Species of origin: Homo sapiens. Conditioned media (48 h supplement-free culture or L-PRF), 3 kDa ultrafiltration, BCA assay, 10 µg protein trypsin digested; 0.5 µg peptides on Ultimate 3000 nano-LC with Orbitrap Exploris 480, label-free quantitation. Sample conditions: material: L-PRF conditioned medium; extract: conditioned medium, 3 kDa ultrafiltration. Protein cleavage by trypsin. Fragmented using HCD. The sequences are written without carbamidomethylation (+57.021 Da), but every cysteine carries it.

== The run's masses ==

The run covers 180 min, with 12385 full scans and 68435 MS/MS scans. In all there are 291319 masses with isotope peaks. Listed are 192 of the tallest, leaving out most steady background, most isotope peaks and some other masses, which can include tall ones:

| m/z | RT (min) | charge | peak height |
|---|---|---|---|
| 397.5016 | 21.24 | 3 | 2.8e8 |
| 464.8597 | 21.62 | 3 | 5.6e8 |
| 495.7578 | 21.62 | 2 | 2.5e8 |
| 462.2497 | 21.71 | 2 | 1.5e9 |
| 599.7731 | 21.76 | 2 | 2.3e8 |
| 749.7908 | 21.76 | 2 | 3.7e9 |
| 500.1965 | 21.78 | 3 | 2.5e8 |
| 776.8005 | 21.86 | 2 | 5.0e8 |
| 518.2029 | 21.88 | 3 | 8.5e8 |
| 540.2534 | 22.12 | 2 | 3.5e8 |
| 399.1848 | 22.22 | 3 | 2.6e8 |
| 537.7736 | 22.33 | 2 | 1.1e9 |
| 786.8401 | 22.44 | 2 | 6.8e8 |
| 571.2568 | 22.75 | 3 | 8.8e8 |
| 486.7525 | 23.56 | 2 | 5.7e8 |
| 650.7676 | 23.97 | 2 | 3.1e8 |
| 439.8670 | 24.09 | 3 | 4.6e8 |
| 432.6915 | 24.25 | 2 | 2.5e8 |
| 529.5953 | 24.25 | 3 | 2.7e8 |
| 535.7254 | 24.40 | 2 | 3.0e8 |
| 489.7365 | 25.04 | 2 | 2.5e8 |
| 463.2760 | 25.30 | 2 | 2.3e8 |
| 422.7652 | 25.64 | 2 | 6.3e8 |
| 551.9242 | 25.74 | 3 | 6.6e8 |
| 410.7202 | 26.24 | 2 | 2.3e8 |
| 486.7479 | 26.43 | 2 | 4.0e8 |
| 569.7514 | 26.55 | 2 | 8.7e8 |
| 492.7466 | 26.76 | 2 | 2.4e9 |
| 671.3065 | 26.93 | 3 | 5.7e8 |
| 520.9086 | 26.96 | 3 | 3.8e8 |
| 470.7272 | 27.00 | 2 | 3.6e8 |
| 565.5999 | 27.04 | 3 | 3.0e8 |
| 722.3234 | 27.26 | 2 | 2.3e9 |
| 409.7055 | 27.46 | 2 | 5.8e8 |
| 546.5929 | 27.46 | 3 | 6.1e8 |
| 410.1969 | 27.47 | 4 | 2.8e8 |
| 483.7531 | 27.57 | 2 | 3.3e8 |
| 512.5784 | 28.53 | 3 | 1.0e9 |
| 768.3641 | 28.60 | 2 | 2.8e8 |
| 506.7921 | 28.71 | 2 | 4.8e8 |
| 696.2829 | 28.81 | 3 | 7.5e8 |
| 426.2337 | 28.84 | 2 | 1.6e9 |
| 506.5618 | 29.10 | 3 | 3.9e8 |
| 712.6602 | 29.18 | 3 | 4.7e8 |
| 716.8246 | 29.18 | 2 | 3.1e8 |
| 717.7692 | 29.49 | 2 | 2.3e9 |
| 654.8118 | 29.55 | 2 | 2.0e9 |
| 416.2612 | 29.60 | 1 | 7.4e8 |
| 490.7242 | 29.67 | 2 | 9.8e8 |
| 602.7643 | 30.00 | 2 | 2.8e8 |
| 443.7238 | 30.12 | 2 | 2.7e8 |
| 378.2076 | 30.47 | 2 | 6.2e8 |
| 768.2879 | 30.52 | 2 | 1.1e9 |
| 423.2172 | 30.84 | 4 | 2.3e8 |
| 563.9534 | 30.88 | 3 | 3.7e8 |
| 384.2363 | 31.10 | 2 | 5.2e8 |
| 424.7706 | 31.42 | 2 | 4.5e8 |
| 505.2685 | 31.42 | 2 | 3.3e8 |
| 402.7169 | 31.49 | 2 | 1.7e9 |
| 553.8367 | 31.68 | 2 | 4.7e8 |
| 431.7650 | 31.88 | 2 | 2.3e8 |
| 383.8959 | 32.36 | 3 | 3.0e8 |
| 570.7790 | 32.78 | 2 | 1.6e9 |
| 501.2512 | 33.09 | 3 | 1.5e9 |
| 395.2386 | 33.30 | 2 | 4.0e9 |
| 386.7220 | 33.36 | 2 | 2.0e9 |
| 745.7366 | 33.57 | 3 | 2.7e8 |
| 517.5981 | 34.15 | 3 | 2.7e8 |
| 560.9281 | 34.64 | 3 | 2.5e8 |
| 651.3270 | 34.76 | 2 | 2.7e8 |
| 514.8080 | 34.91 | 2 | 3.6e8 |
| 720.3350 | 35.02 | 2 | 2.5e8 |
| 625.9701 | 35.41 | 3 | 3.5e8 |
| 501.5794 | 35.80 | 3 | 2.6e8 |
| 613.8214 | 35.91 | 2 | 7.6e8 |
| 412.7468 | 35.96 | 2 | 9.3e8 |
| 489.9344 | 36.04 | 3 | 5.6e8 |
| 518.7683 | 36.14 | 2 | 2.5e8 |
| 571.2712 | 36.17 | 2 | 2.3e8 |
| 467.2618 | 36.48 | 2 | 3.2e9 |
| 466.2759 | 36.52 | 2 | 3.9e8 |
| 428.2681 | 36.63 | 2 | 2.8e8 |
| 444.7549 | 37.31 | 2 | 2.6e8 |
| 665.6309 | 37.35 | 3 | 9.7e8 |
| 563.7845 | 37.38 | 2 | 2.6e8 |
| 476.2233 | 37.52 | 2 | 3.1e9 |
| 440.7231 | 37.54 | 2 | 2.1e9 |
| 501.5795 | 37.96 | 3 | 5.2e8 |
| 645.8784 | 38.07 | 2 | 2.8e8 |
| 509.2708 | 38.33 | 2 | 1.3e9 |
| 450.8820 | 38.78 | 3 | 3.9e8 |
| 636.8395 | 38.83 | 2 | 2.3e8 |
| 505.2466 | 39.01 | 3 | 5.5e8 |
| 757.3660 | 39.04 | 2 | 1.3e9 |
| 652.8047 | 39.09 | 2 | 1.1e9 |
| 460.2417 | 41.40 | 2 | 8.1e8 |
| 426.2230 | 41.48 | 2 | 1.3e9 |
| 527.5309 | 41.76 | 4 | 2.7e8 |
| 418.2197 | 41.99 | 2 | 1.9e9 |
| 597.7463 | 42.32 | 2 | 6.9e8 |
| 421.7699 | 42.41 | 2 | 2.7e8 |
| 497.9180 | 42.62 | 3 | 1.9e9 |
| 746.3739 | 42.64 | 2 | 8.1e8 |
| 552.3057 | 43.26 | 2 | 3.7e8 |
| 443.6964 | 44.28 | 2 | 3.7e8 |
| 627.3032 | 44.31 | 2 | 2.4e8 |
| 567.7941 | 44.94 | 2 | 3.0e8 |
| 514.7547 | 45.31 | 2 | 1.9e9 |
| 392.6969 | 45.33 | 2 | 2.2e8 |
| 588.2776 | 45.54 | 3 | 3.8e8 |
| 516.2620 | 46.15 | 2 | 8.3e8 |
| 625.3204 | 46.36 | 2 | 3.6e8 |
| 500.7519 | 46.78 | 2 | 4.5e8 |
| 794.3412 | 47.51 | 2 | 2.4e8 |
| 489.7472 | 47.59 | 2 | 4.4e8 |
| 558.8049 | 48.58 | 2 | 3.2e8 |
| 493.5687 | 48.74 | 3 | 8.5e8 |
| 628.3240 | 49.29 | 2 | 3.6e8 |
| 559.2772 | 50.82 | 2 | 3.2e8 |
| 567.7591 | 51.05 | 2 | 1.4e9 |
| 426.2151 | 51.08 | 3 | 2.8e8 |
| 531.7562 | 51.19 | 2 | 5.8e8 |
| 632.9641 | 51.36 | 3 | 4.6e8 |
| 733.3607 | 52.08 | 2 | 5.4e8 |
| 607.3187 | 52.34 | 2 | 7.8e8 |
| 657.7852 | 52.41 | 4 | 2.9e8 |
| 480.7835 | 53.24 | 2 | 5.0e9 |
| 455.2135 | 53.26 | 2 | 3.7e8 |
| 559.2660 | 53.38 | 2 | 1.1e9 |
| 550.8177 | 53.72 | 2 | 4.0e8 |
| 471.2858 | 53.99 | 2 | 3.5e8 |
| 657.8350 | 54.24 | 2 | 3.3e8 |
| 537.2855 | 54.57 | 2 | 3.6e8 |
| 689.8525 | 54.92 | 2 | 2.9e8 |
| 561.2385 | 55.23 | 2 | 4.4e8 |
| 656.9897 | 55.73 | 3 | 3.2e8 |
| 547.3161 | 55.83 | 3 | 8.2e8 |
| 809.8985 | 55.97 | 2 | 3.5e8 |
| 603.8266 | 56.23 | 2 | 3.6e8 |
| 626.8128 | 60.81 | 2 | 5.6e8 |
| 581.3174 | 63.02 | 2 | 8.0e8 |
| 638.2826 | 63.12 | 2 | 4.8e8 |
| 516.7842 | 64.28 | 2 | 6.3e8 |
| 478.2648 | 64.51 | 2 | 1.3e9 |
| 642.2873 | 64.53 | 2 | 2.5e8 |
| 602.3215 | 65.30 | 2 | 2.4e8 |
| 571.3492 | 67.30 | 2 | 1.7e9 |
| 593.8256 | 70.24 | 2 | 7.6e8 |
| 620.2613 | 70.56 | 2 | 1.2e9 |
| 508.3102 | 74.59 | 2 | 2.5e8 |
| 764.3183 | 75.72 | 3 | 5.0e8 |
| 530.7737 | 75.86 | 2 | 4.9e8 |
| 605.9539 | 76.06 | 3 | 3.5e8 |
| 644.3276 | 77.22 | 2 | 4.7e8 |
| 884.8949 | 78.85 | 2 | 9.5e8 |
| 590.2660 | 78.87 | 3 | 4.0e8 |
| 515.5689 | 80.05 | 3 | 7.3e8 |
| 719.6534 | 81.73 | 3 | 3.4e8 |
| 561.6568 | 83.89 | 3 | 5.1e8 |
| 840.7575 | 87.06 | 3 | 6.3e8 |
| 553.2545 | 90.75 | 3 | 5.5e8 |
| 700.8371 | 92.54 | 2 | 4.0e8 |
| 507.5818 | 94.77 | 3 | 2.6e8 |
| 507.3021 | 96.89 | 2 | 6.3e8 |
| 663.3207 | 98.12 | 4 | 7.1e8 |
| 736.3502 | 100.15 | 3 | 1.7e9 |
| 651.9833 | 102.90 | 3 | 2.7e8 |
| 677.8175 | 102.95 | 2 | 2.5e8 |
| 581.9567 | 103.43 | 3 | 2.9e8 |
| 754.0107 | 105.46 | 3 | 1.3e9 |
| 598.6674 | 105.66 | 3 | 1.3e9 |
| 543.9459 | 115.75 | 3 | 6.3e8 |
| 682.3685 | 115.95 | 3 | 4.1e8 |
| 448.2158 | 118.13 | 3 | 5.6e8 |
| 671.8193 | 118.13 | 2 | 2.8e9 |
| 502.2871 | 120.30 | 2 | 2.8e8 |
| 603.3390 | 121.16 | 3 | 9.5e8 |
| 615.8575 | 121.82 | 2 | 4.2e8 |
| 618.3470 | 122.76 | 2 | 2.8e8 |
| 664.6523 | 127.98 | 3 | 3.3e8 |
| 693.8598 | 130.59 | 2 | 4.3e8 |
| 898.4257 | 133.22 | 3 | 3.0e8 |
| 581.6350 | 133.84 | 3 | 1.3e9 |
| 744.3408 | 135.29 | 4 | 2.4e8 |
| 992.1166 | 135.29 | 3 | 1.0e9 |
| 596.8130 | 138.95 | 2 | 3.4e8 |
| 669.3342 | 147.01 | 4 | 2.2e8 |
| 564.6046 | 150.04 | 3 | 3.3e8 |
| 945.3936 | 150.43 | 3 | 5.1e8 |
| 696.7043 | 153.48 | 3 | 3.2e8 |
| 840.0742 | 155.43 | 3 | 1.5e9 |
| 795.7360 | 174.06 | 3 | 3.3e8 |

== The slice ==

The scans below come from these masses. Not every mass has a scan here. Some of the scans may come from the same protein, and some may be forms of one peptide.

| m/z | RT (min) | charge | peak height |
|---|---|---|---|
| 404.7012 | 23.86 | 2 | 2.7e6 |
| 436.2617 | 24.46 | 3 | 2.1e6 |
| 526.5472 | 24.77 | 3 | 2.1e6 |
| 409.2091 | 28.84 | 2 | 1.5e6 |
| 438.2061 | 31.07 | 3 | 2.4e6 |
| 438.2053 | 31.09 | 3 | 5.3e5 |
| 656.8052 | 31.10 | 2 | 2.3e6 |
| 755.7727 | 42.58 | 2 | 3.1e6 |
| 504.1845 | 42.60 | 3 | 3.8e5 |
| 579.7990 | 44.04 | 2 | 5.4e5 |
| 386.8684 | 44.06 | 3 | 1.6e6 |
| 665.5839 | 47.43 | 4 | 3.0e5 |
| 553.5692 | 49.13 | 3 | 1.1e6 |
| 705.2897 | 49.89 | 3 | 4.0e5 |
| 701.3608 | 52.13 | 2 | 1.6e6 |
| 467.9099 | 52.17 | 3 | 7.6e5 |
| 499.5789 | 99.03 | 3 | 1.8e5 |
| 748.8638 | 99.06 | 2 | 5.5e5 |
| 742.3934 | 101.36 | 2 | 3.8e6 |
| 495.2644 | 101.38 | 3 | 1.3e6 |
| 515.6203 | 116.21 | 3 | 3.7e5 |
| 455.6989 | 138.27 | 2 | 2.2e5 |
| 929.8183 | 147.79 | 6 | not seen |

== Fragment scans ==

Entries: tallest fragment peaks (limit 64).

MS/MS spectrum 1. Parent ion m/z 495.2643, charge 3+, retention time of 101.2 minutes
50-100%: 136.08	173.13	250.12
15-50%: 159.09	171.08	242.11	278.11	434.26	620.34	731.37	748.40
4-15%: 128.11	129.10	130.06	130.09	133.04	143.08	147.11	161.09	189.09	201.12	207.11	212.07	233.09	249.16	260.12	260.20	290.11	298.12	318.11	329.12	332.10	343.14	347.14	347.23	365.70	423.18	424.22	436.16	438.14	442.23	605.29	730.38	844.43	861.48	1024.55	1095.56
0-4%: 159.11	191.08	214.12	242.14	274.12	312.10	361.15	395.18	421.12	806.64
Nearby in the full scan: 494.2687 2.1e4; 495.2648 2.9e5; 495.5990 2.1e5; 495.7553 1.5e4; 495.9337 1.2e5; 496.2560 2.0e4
Peak annotations: y1-18 = 129.10; y1-17 = 130.09; Imm-Y = 136.08; y1 = 147.11; Imm-W = 159.09; int ST-28 = 161.09; int ST-18 = 171.08; a2 = 173.13; int ST = 189.09; b2 = 201.12; int STA-18 = 242.11; int STA = 260.12; y2 = 260.20; int WS = 274.12; int WSS-18 = 343.14; y3 = 347.23; int WSS = 361.15; y6-18^2 = 365.70; int STAY = 423.18; y4 = 434.26; b5-18 = 442.23; b6-18 = 605.29; y5 = 620.34; y6-18 = 730.38; y6-17 = 731.37; y6 = 748.40; y7 = 861.48; y8 = 1024.55; y9 = 1095.56
Peptide matches:
1) SISTAYLQWSSLK - 99%
Protein: Immunoglobulin heavy variable 5-51 (IGHV5-51, A0A0C4DH38) (or a close relative)

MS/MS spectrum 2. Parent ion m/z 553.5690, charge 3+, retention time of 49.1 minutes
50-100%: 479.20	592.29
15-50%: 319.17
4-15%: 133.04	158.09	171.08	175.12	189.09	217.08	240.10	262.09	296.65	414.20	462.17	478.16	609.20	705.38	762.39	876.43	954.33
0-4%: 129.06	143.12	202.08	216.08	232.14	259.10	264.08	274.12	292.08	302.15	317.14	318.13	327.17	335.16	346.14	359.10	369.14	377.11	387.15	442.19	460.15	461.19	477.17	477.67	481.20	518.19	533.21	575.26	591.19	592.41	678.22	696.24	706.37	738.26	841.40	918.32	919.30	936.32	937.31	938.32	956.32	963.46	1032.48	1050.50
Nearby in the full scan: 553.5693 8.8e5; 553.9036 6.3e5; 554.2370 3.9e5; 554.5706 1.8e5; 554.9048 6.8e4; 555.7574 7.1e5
Peak annotations: Imm-C(cam) = 133.04; y1-17 = 158.09; y1 = 175.12; a2 = 189.09; int SN = 202.08; b2 = 217.08; y2 = 232.14; y4^2 = 240.10; int SNG = 259.10; int TC = 262.09; int CM-28 = 264.08; int LC = 274.12; int CM = 292.08; y5^2 = 296.65; y3-17 = 302.15; b3 = 318.13; y3 = 319.17; int SSNG = 346.14; int DTC-18 = 359.10; int DTC = 377.11; b4-18 = 460.15; y4-18 = 461.19; y4-17 = 462.17; b4 = 478.16; y4 = 479.20; y5-17 = 575.26; b5-18 = 591.19; y5 = 592.29; b5 = 609.20; b6-18 = 678.22; b6 = 696.24; y6 = 705.38; y7 = 762.39; y8 = 876.43; b9-18 = 936.32; b9-17 = 937.31; b9-17 isotope = 938.32; b9 = 954.33; y9 = 963.46; y10-18 = 1032.48; y10 = 1050.50
Peptide matches:
1) TDTCMSSNGLLCSGR - 99%
Protein: Integrin beta-3 (ITGB3, P05106)

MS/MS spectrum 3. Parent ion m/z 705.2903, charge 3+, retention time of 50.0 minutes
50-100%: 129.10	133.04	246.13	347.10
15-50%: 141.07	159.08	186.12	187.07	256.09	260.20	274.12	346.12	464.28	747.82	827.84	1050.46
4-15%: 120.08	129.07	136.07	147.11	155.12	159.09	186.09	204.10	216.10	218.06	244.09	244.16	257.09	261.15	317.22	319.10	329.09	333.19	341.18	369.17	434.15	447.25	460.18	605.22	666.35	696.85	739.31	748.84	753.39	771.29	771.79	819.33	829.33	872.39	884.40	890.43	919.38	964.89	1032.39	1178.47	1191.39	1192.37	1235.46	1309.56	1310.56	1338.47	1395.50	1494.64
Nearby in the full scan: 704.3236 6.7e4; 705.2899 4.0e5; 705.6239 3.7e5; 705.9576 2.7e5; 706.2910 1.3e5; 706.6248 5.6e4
Peak annotations: Imm-F = 120.08; Imm-C(cam) = 133.04; a2 = 159.08; b2 = 187.07; y2 = 260.20; y3 = 317.22; a3 = 319.10; b3-18 = 329.09; int FGK = 333.19; int CGQ = 346.12; b3 = 347.10; int CLC = 434.15; y4-17 = 447.25; b4 = 460.18; y4 = 464.28; y6 = 666.35; y13-17^2 = 739.31; y13^2 = 747.82; y14-17^2 = 819.33; y14^2 = 827.84; y8 = 890.43; y9 = 1050.46; y11 = 1309.56; y11 isotope = 1310.56; y13 = 1494.64
Peptide matches:
1) GECLCGQCVCHSSDFGKI - 99%
Protein: Integrin beta-3 (ITGB3, P05106)

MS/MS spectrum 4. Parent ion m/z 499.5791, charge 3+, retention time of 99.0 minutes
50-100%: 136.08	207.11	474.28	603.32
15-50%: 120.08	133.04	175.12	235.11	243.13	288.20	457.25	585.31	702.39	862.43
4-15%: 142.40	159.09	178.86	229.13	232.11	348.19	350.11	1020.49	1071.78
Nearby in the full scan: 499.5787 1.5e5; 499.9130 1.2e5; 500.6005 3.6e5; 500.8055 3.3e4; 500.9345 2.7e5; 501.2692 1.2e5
Peak annotations: Imm-C(cam) = 133.04; Imm-Y = 136.08; Imm-W = 159.09; y1 = 175.12; a2 = 207.11; y3-17^2 = 229.13; b2 = 235.11; int LE = 243.13; y2 = 288.20; b3 = 348.19; y3-17 = 457.25; y3 = 474.28; y4-18 = 585.31; y4 = 603.32; y5 = 702.39; y6 = 862.43; y8 = 1020.49
Peptide matches:
1) AYLEGTCVEWLR - 99%
Protein: HLA class I histocompatibility antigen, C alpha chain (HLA-C, P10321)

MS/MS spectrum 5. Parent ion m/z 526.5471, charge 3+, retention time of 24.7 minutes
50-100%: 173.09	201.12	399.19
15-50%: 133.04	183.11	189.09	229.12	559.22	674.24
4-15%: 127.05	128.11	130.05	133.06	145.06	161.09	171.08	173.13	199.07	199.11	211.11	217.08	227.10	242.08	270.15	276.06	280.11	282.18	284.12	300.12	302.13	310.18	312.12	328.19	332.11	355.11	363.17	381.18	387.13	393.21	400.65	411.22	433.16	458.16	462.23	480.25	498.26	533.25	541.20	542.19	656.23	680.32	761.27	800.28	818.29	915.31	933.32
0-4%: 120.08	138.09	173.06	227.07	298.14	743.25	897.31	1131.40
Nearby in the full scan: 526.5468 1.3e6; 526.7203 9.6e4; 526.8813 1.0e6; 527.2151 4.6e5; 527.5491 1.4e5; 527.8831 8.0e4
Peak annotations: -
Peptide matches: none found

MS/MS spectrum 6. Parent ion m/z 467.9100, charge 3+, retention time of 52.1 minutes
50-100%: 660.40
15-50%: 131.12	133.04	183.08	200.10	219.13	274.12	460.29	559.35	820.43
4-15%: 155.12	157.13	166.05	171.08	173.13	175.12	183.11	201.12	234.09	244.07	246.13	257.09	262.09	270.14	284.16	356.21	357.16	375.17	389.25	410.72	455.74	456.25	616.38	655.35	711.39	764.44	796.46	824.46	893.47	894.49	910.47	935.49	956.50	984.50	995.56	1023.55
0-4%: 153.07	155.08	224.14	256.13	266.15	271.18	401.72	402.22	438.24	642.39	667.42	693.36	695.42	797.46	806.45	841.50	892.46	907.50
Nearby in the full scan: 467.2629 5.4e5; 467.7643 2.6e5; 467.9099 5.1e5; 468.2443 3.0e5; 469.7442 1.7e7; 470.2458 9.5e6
Peak annotations: Imm-C(cam) = 133.04; b2-17 = 183.08; b2 = 200.10; y2-18 = 201.12; y2 = 219.13; b9^2 = 455.74; b6 = 655.35; b9-18 = 892.46; b9 = 910.47; a10 = 995.56; b10 = 1023.55
Peptide matches:
1) AQEGLRPGTLCTV - 85%
Protein: Cathepsin G (CTSG, P08311)

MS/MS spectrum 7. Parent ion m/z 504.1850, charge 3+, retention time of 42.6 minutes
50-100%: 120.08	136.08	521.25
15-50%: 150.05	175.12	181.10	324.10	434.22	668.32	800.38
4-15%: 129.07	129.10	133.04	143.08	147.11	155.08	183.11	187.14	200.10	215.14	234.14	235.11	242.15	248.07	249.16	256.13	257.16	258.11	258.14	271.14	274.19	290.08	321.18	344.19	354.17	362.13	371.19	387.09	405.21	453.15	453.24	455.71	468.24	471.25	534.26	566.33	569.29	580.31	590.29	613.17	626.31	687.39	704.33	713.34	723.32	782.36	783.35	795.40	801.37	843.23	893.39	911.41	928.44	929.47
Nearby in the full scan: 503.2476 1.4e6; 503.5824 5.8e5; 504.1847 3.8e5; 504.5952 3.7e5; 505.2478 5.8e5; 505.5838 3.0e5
Peak annotations: Imm-F = 120.08; Imm-C(cam) = 133.04; Imm-Y = 136.08; y1 = 175.12; int FS = 235.11; int SC = 248.07; y2-17 = 257.16; y2 = 274.19; int CE = 290.08; b2 = 324.10; y3 = 434.22; b3 = 453.15; y4 = 521.25; b4 = 613.17; y5 = 668.32; y6 = 783.35; b6 = 843.23
Peptide matches:
1) YCECDDFSCVR - 99%
Protein: Integrin beta-3 (ITGB3, P05106)
Likely also present: AAQVTIQSSGTFSSK, charge 3, m/z 504.60; its peaks: b2 = 143.08; y1 = 147.11; y2 = 234.14; b3 = 271.14; y3 = 321.18; y4 = 468.24; y5 = 569.29; y6 = 626.31; y7 = 713.34; y8 = 800.38; y9 = 928.44

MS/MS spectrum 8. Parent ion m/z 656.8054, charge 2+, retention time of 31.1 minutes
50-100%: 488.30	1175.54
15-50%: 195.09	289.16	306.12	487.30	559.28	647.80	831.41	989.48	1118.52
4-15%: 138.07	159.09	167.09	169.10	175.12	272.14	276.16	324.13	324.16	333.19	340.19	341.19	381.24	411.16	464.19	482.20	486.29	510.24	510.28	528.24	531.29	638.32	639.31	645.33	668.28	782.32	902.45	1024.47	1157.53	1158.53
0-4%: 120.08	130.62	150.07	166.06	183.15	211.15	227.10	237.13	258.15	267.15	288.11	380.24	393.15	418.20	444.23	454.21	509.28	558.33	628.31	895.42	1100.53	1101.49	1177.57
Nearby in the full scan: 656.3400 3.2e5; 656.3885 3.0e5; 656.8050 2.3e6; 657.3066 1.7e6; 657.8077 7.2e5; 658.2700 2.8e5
Peak annotations: Imm-W = 159.09; a2 = 167.09; y1 = 175.12; b2 = 195.09; y2-17 = 272.14; y2 = 289.16; b3-18 = 306.12; b3 = 324.13; b4-18 = 393.15; b4 = 411.16; y3 = 418.20; a5 = 454.21; b5-18 = 464.19; b5 = 482.20; y4 = 531.29; y5-17 = 628.31; y5 = 645.33; precursor-18^2 = 647.80; b6 = 668.28; b7 = 782.32; y6 = 831.41; y7 = 902.45; y8 = 989.48; y9-18 = 1100.53; y9-17 = 1101.49; y9 = 1118.52; y10-18 = 1157.53; y10-17 = 1158.53; y10 = 1175.54
Peptide matches:
1) HGESAWNLENR - 99%
Protein: Phosphoglycerate mutase 1 (PGAM1, P18669)

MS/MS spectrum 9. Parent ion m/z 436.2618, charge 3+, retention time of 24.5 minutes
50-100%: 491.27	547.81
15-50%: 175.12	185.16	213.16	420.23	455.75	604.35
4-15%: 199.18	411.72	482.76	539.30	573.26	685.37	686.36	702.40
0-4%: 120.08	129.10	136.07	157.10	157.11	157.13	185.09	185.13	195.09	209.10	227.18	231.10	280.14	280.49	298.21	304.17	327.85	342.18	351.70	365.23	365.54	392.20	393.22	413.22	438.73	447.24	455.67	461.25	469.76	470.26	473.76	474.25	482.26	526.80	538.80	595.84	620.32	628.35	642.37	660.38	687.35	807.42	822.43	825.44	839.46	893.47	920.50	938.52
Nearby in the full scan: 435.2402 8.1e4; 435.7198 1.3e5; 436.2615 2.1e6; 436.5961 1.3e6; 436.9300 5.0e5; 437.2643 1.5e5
Peak annotations: -
Peptide matches: not identified

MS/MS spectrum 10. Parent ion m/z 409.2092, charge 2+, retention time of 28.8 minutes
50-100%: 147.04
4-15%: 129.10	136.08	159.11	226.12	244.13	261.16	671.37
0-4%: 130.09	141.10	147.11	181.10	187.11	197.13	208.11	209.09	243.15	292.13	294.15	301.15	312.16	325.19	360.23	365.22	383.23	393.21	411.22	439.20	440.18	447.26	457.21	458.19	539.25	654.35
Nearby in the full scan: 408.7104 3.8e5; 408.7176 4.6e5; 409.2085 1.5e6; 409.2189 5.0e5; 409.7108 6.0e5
Peak annotations: -
Peptide matches: unassigned

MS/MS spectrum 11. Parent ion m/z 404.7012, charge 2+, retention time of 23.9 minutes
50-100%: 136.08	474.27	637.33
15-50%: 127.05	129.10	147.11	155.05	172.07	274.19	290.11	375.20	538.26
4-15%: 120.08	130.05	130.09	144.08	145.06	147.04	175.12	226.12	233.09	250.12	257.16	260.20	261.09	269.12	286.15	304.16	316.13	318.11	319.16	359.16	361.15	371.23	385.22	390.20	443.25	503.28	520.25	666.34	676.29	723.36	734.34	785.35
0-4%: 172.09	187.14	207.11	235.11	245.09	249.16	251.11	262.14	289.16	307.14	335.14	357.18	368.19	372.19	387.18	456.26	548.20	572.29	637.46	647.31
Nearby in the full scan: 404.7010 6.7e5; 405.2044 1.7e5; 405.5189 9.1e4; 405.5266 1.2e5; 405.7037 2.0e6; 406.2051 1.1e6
Peak annotations: Imm-Y = 136.08; a2 = 144.08; b2-17 = 155.05; b2 = 172.07; int YA-28 = 207.11; int YA = 235.11; y2-17 = 257.16; y2 = 274.19; int ER = 286.15; a3 = 307.14; b3-17 = 318.11; b3 = 335.14; y3-18 = 385.22; y4-18 = 456.26; y4 = 474.27; int YAER = 520.25; y5 = 637.33; y6-17 = 734.34
Peptide matches:
1) GNYAERV - 65%
Protein: Histone H2A type 1-C (H2AC6, Q93077) (or a close relative), if the peptide is right

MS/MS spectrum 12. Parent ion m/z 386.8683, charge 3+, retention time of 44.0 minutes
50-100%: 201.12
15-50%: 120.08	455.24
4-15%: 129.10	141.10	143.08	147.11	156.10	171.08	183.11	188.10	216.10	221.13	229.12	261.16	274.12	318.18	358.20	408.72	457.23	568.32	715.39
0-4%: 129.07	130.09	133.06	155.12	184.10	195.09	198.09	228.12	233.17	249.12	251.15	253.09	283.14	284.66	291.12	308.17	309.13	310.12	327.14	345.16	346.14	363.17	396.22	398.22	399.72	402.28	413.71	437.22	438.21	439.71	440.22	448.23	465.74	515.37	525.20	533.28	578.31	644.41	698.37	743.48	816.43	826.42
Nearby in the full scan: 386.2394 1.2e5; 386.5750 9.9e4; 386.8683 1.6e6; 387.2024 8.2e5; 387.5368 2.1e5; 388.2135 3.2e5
Peak annotations: Imm-F = 120.08; y1-18 = 129.10; y1-17 = 130.09; y1 = 147.11; int NT-28 = 188.10; int HG = 195.09; int NT-18 = 198.09; a2 = 201.12; int NT = 216.10; int TF-28 = 221.13; y4^2 = 228.12; b2 = 229.12; int TF = 249.12; int IH = 251.15; y2 = 261.16; y5^2 = 284.66; int IHG = 308.17; int HGN = 309.13; y3 = 318.18; int NTF-18 = 345.16; y6^2 = 358.20; int NTF = 363.17; int FIH = 398.22; y7-18^2 = 399.72; y7^2 = 408.72; y4-18 = 437.22; y4-17 = 438.21; y4 = 455.24; y8-17^2 = 457.23; y8^2 = 465.74; y5 = 568.32; y6-17 = 698.37; y6 = 715.39; y7 = 816.43
Peptide matches:
1) DINTFIHGNK - 99%
Protein: Angiogenin (ANG, P03950)

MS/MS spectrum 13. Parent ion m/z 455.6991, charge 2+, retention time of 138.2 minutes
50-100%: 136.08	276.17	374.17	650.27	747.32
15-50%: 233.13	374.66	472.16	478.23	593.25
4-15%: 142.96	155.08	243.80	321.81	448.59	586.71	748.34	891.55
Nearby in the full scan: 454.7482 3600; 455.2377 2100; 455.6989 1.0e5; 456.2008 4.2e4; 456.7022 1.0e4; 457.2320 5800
Peak annotations: Imm-Y = 136.08; int PG = 155.08; a2 = 233.13; y2 = 276.17; y7^2 = 374.17; int PGDSD = 472.16; y4 = 478.23; y5 = 593.25; y6 = 650.27; y7 = 747.32
Peptide matches:
1) YPGDSDTR - 99%
Protein: Immunoglobulin heavy variable 5-51 (IGHV5-51, A0A0C4DH38)

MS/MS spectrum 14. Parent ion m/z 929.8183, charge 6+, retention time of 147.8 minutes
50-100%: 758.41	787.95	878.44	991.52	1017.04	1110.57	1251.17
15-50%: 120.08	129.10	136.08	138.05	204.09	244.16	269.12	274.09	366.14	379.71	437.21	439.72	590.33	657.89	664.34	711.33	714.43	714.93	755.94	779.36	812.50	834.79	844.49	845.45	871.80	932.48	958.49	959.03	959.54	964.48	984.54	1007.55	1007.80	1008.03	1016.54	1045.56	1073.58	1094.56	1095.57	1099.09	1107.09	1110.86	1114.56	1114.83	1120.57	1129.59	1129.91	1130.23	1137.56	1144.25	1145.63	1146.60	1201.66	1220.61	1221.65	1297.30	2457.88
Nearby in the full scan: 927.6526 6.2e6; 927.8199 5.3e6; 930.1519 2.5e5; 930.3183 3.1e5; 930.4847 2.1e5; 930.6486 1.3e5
Peak annotations: -
Peptide matches: no peptide assigned

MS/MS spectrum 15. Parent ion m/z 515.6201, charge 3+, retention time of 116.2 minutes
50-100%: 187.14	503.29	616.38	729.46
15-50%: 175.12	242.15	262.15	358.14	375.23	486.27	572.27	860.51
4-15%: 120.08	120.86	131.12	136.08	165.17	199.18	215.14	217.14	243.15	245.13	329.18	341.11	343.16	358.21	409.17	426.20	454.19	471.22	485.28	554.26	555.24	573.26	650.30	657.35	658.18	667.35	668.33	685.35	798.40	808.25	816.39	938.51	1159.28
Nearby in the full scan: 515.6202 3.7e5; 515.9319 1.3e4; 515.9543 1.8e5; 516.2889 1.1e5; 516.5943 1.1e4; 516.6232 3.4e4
Peak annotations: y1 = 175.12; a2 = 187.14; b2 = 215.14; int IQ = 242.15; y4-18^2 = 243.15; y2-17 = 245.13; y2 = 262.15; int NDI = 343.16; int QND = 358.14; y3-17 = 358.21; y3 = 375.23; int IQND = 471.22; y4-18 = 485.28; y4-17 = 486.27; y4 = 503.29; b5-18 = 554.26; b5-17 = 555.24; b5 = 572.27; y5 = 616.38; y11-17^2 = 657.35; b6 = 685.35; y6 = 729.46; b7 = 816.39; y7 = 860.51
Peptide matches:
1) TIQNDIMLLQLSR - 99%
Protein: Cathepsin G (CTSG, P08311)

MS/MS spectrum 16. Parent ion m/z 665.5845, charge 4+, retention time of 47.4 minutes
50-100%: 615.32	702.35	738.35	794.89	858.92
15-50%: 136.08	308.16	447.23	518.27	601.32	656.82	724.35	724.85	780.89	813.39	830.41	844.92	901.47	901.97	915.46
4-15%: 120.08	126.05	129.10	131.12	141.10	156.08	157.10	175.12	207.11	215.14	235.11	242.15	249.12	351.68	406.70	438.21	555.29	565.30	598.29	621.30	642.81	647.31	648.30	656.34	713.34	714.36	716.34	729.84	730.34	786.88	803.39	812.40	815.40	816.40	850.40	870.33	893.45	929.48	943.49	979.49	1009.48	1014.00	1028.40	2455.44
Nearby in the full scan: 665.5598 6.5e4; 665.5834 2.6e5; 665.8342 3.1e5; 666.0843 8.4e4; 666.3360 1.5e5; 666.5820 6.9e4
Peak annotations: Imm-Y = 136.08; y1 = 175.12; int AY-28 = 207.11; int AY = 235.11; int LQ = 242.15; y6^2 = 308.16; y7^2 = 351.68; y8-18^2 = 406.70; b11^3 = 438.21; y4 = 447.23; y5 = 518.27; y6-17 = 598.29; y6 = 615.32; b10^2 = 621.30; b11-17^2 = 648.30; b11^2 = 656.82; y7 = 702.35; b12-17^2 = 729.84; b12^2 = 738.35; b13^2 = 794.89; y8-18 = 812.40; y8-17 = 813.39; y8 = 830.41; b14-17^2 = 850.40; b14^2 = 858.92; b15^2 = 915.46; b8-18 = 929.48; y9 = 943.49; b16^2 = 979.49; b17-18^2 = 1014.00
Peptide matches:
1) ESRPHSRPYMAYLQIQSPAGQSR - 99%
Protein: Cathepsin G (CTSG, P08311)

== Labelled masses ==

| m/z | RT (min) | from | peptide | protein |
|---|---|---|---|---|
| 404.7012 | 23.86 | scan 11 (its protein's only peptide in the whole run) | GNYAERV (uncertain) | H2AC6 (or a close relative), if the peptide is right (rests on one peptide) |
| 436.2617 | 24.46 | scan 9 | unlabelled | - |
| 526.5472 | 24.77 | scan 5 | unlabelled | - |
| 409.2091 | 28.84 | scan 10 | unlabelled | - |
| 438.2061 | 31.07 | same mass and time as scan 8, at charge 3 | HGESAWNLENR | PGAM1 |
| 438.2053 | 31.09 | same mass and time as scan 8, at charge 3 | HGESAWNLENR | PGAM1 |
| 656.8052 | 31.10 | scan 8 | HGESAWNLENR | PGAM1 |
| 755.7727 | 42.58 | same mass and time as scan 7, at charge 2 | YCECDDFSCVR | ITGB3 |
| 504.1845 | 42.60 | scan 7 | YCECDDFSCVR | ITGB3 |
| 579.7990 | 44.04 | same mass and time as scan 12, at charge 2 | DINTFIHGNK | ANG |
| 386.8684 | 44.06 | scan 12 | DINTFIHGNK | ANG |
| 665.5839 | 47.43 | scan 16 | ESRPHSRPYMAYLQIQSPAGQSR | CTSG |
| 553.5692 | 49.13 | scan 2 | TDTCMSSNGLLCSGR | ITGB3 |
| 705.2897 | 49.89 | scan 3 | GECLCGQCVCHSSDFGKI | ITGB3 |
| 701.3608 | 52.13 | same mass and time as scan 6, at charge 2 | AQEGLRPGTLCTV | CTSG |
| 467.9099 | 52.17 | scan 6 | AQEGLRPGTLCTV | CTSG |
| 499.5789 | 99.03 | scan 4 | AYLEGTCVEWLR | HLA-C |
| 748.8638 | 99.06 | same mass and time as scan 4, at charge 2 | AYLEGTCVEWLR | HLA-C |
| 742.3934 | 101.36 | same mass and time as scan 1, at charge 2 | SISTAYLQWSSLK | IGHV5-51 (or a close relative) |
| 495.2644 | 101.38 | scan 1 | SISTAYLQWSSLK | IGHV5-51 (or a close relative) |
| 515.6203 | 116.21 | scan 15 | TIQNDIMLLQLSR | CTSG |
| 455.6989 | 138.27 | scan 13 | YPGDSDTR | IGHV5-51 |
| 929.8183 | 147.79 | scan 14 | unlabelled | - |

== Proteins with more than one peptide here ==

- Scans 1 and 13: 2 peptides of Immunoglobulin heavy variable 5-51 (IGHV5-51, A0A0C4DH38). These scans cover residues 71-78 and 94-106 of its 117 residues. 1 of the peptides could also come from a close relative.
- Scans 2, 3 and 7: 3 peptides of Integrin beta-3 (ITGB3, P05106). These scans cover residues 525-542, 546-556 and 590-604 of its 788 residues.
- Scans 6, 15 and 16: 3 peptides of Cathepsin G (CTSG, P08311). These scans cover residues 26-48, 104-116 and 132-144 of its 255 residues.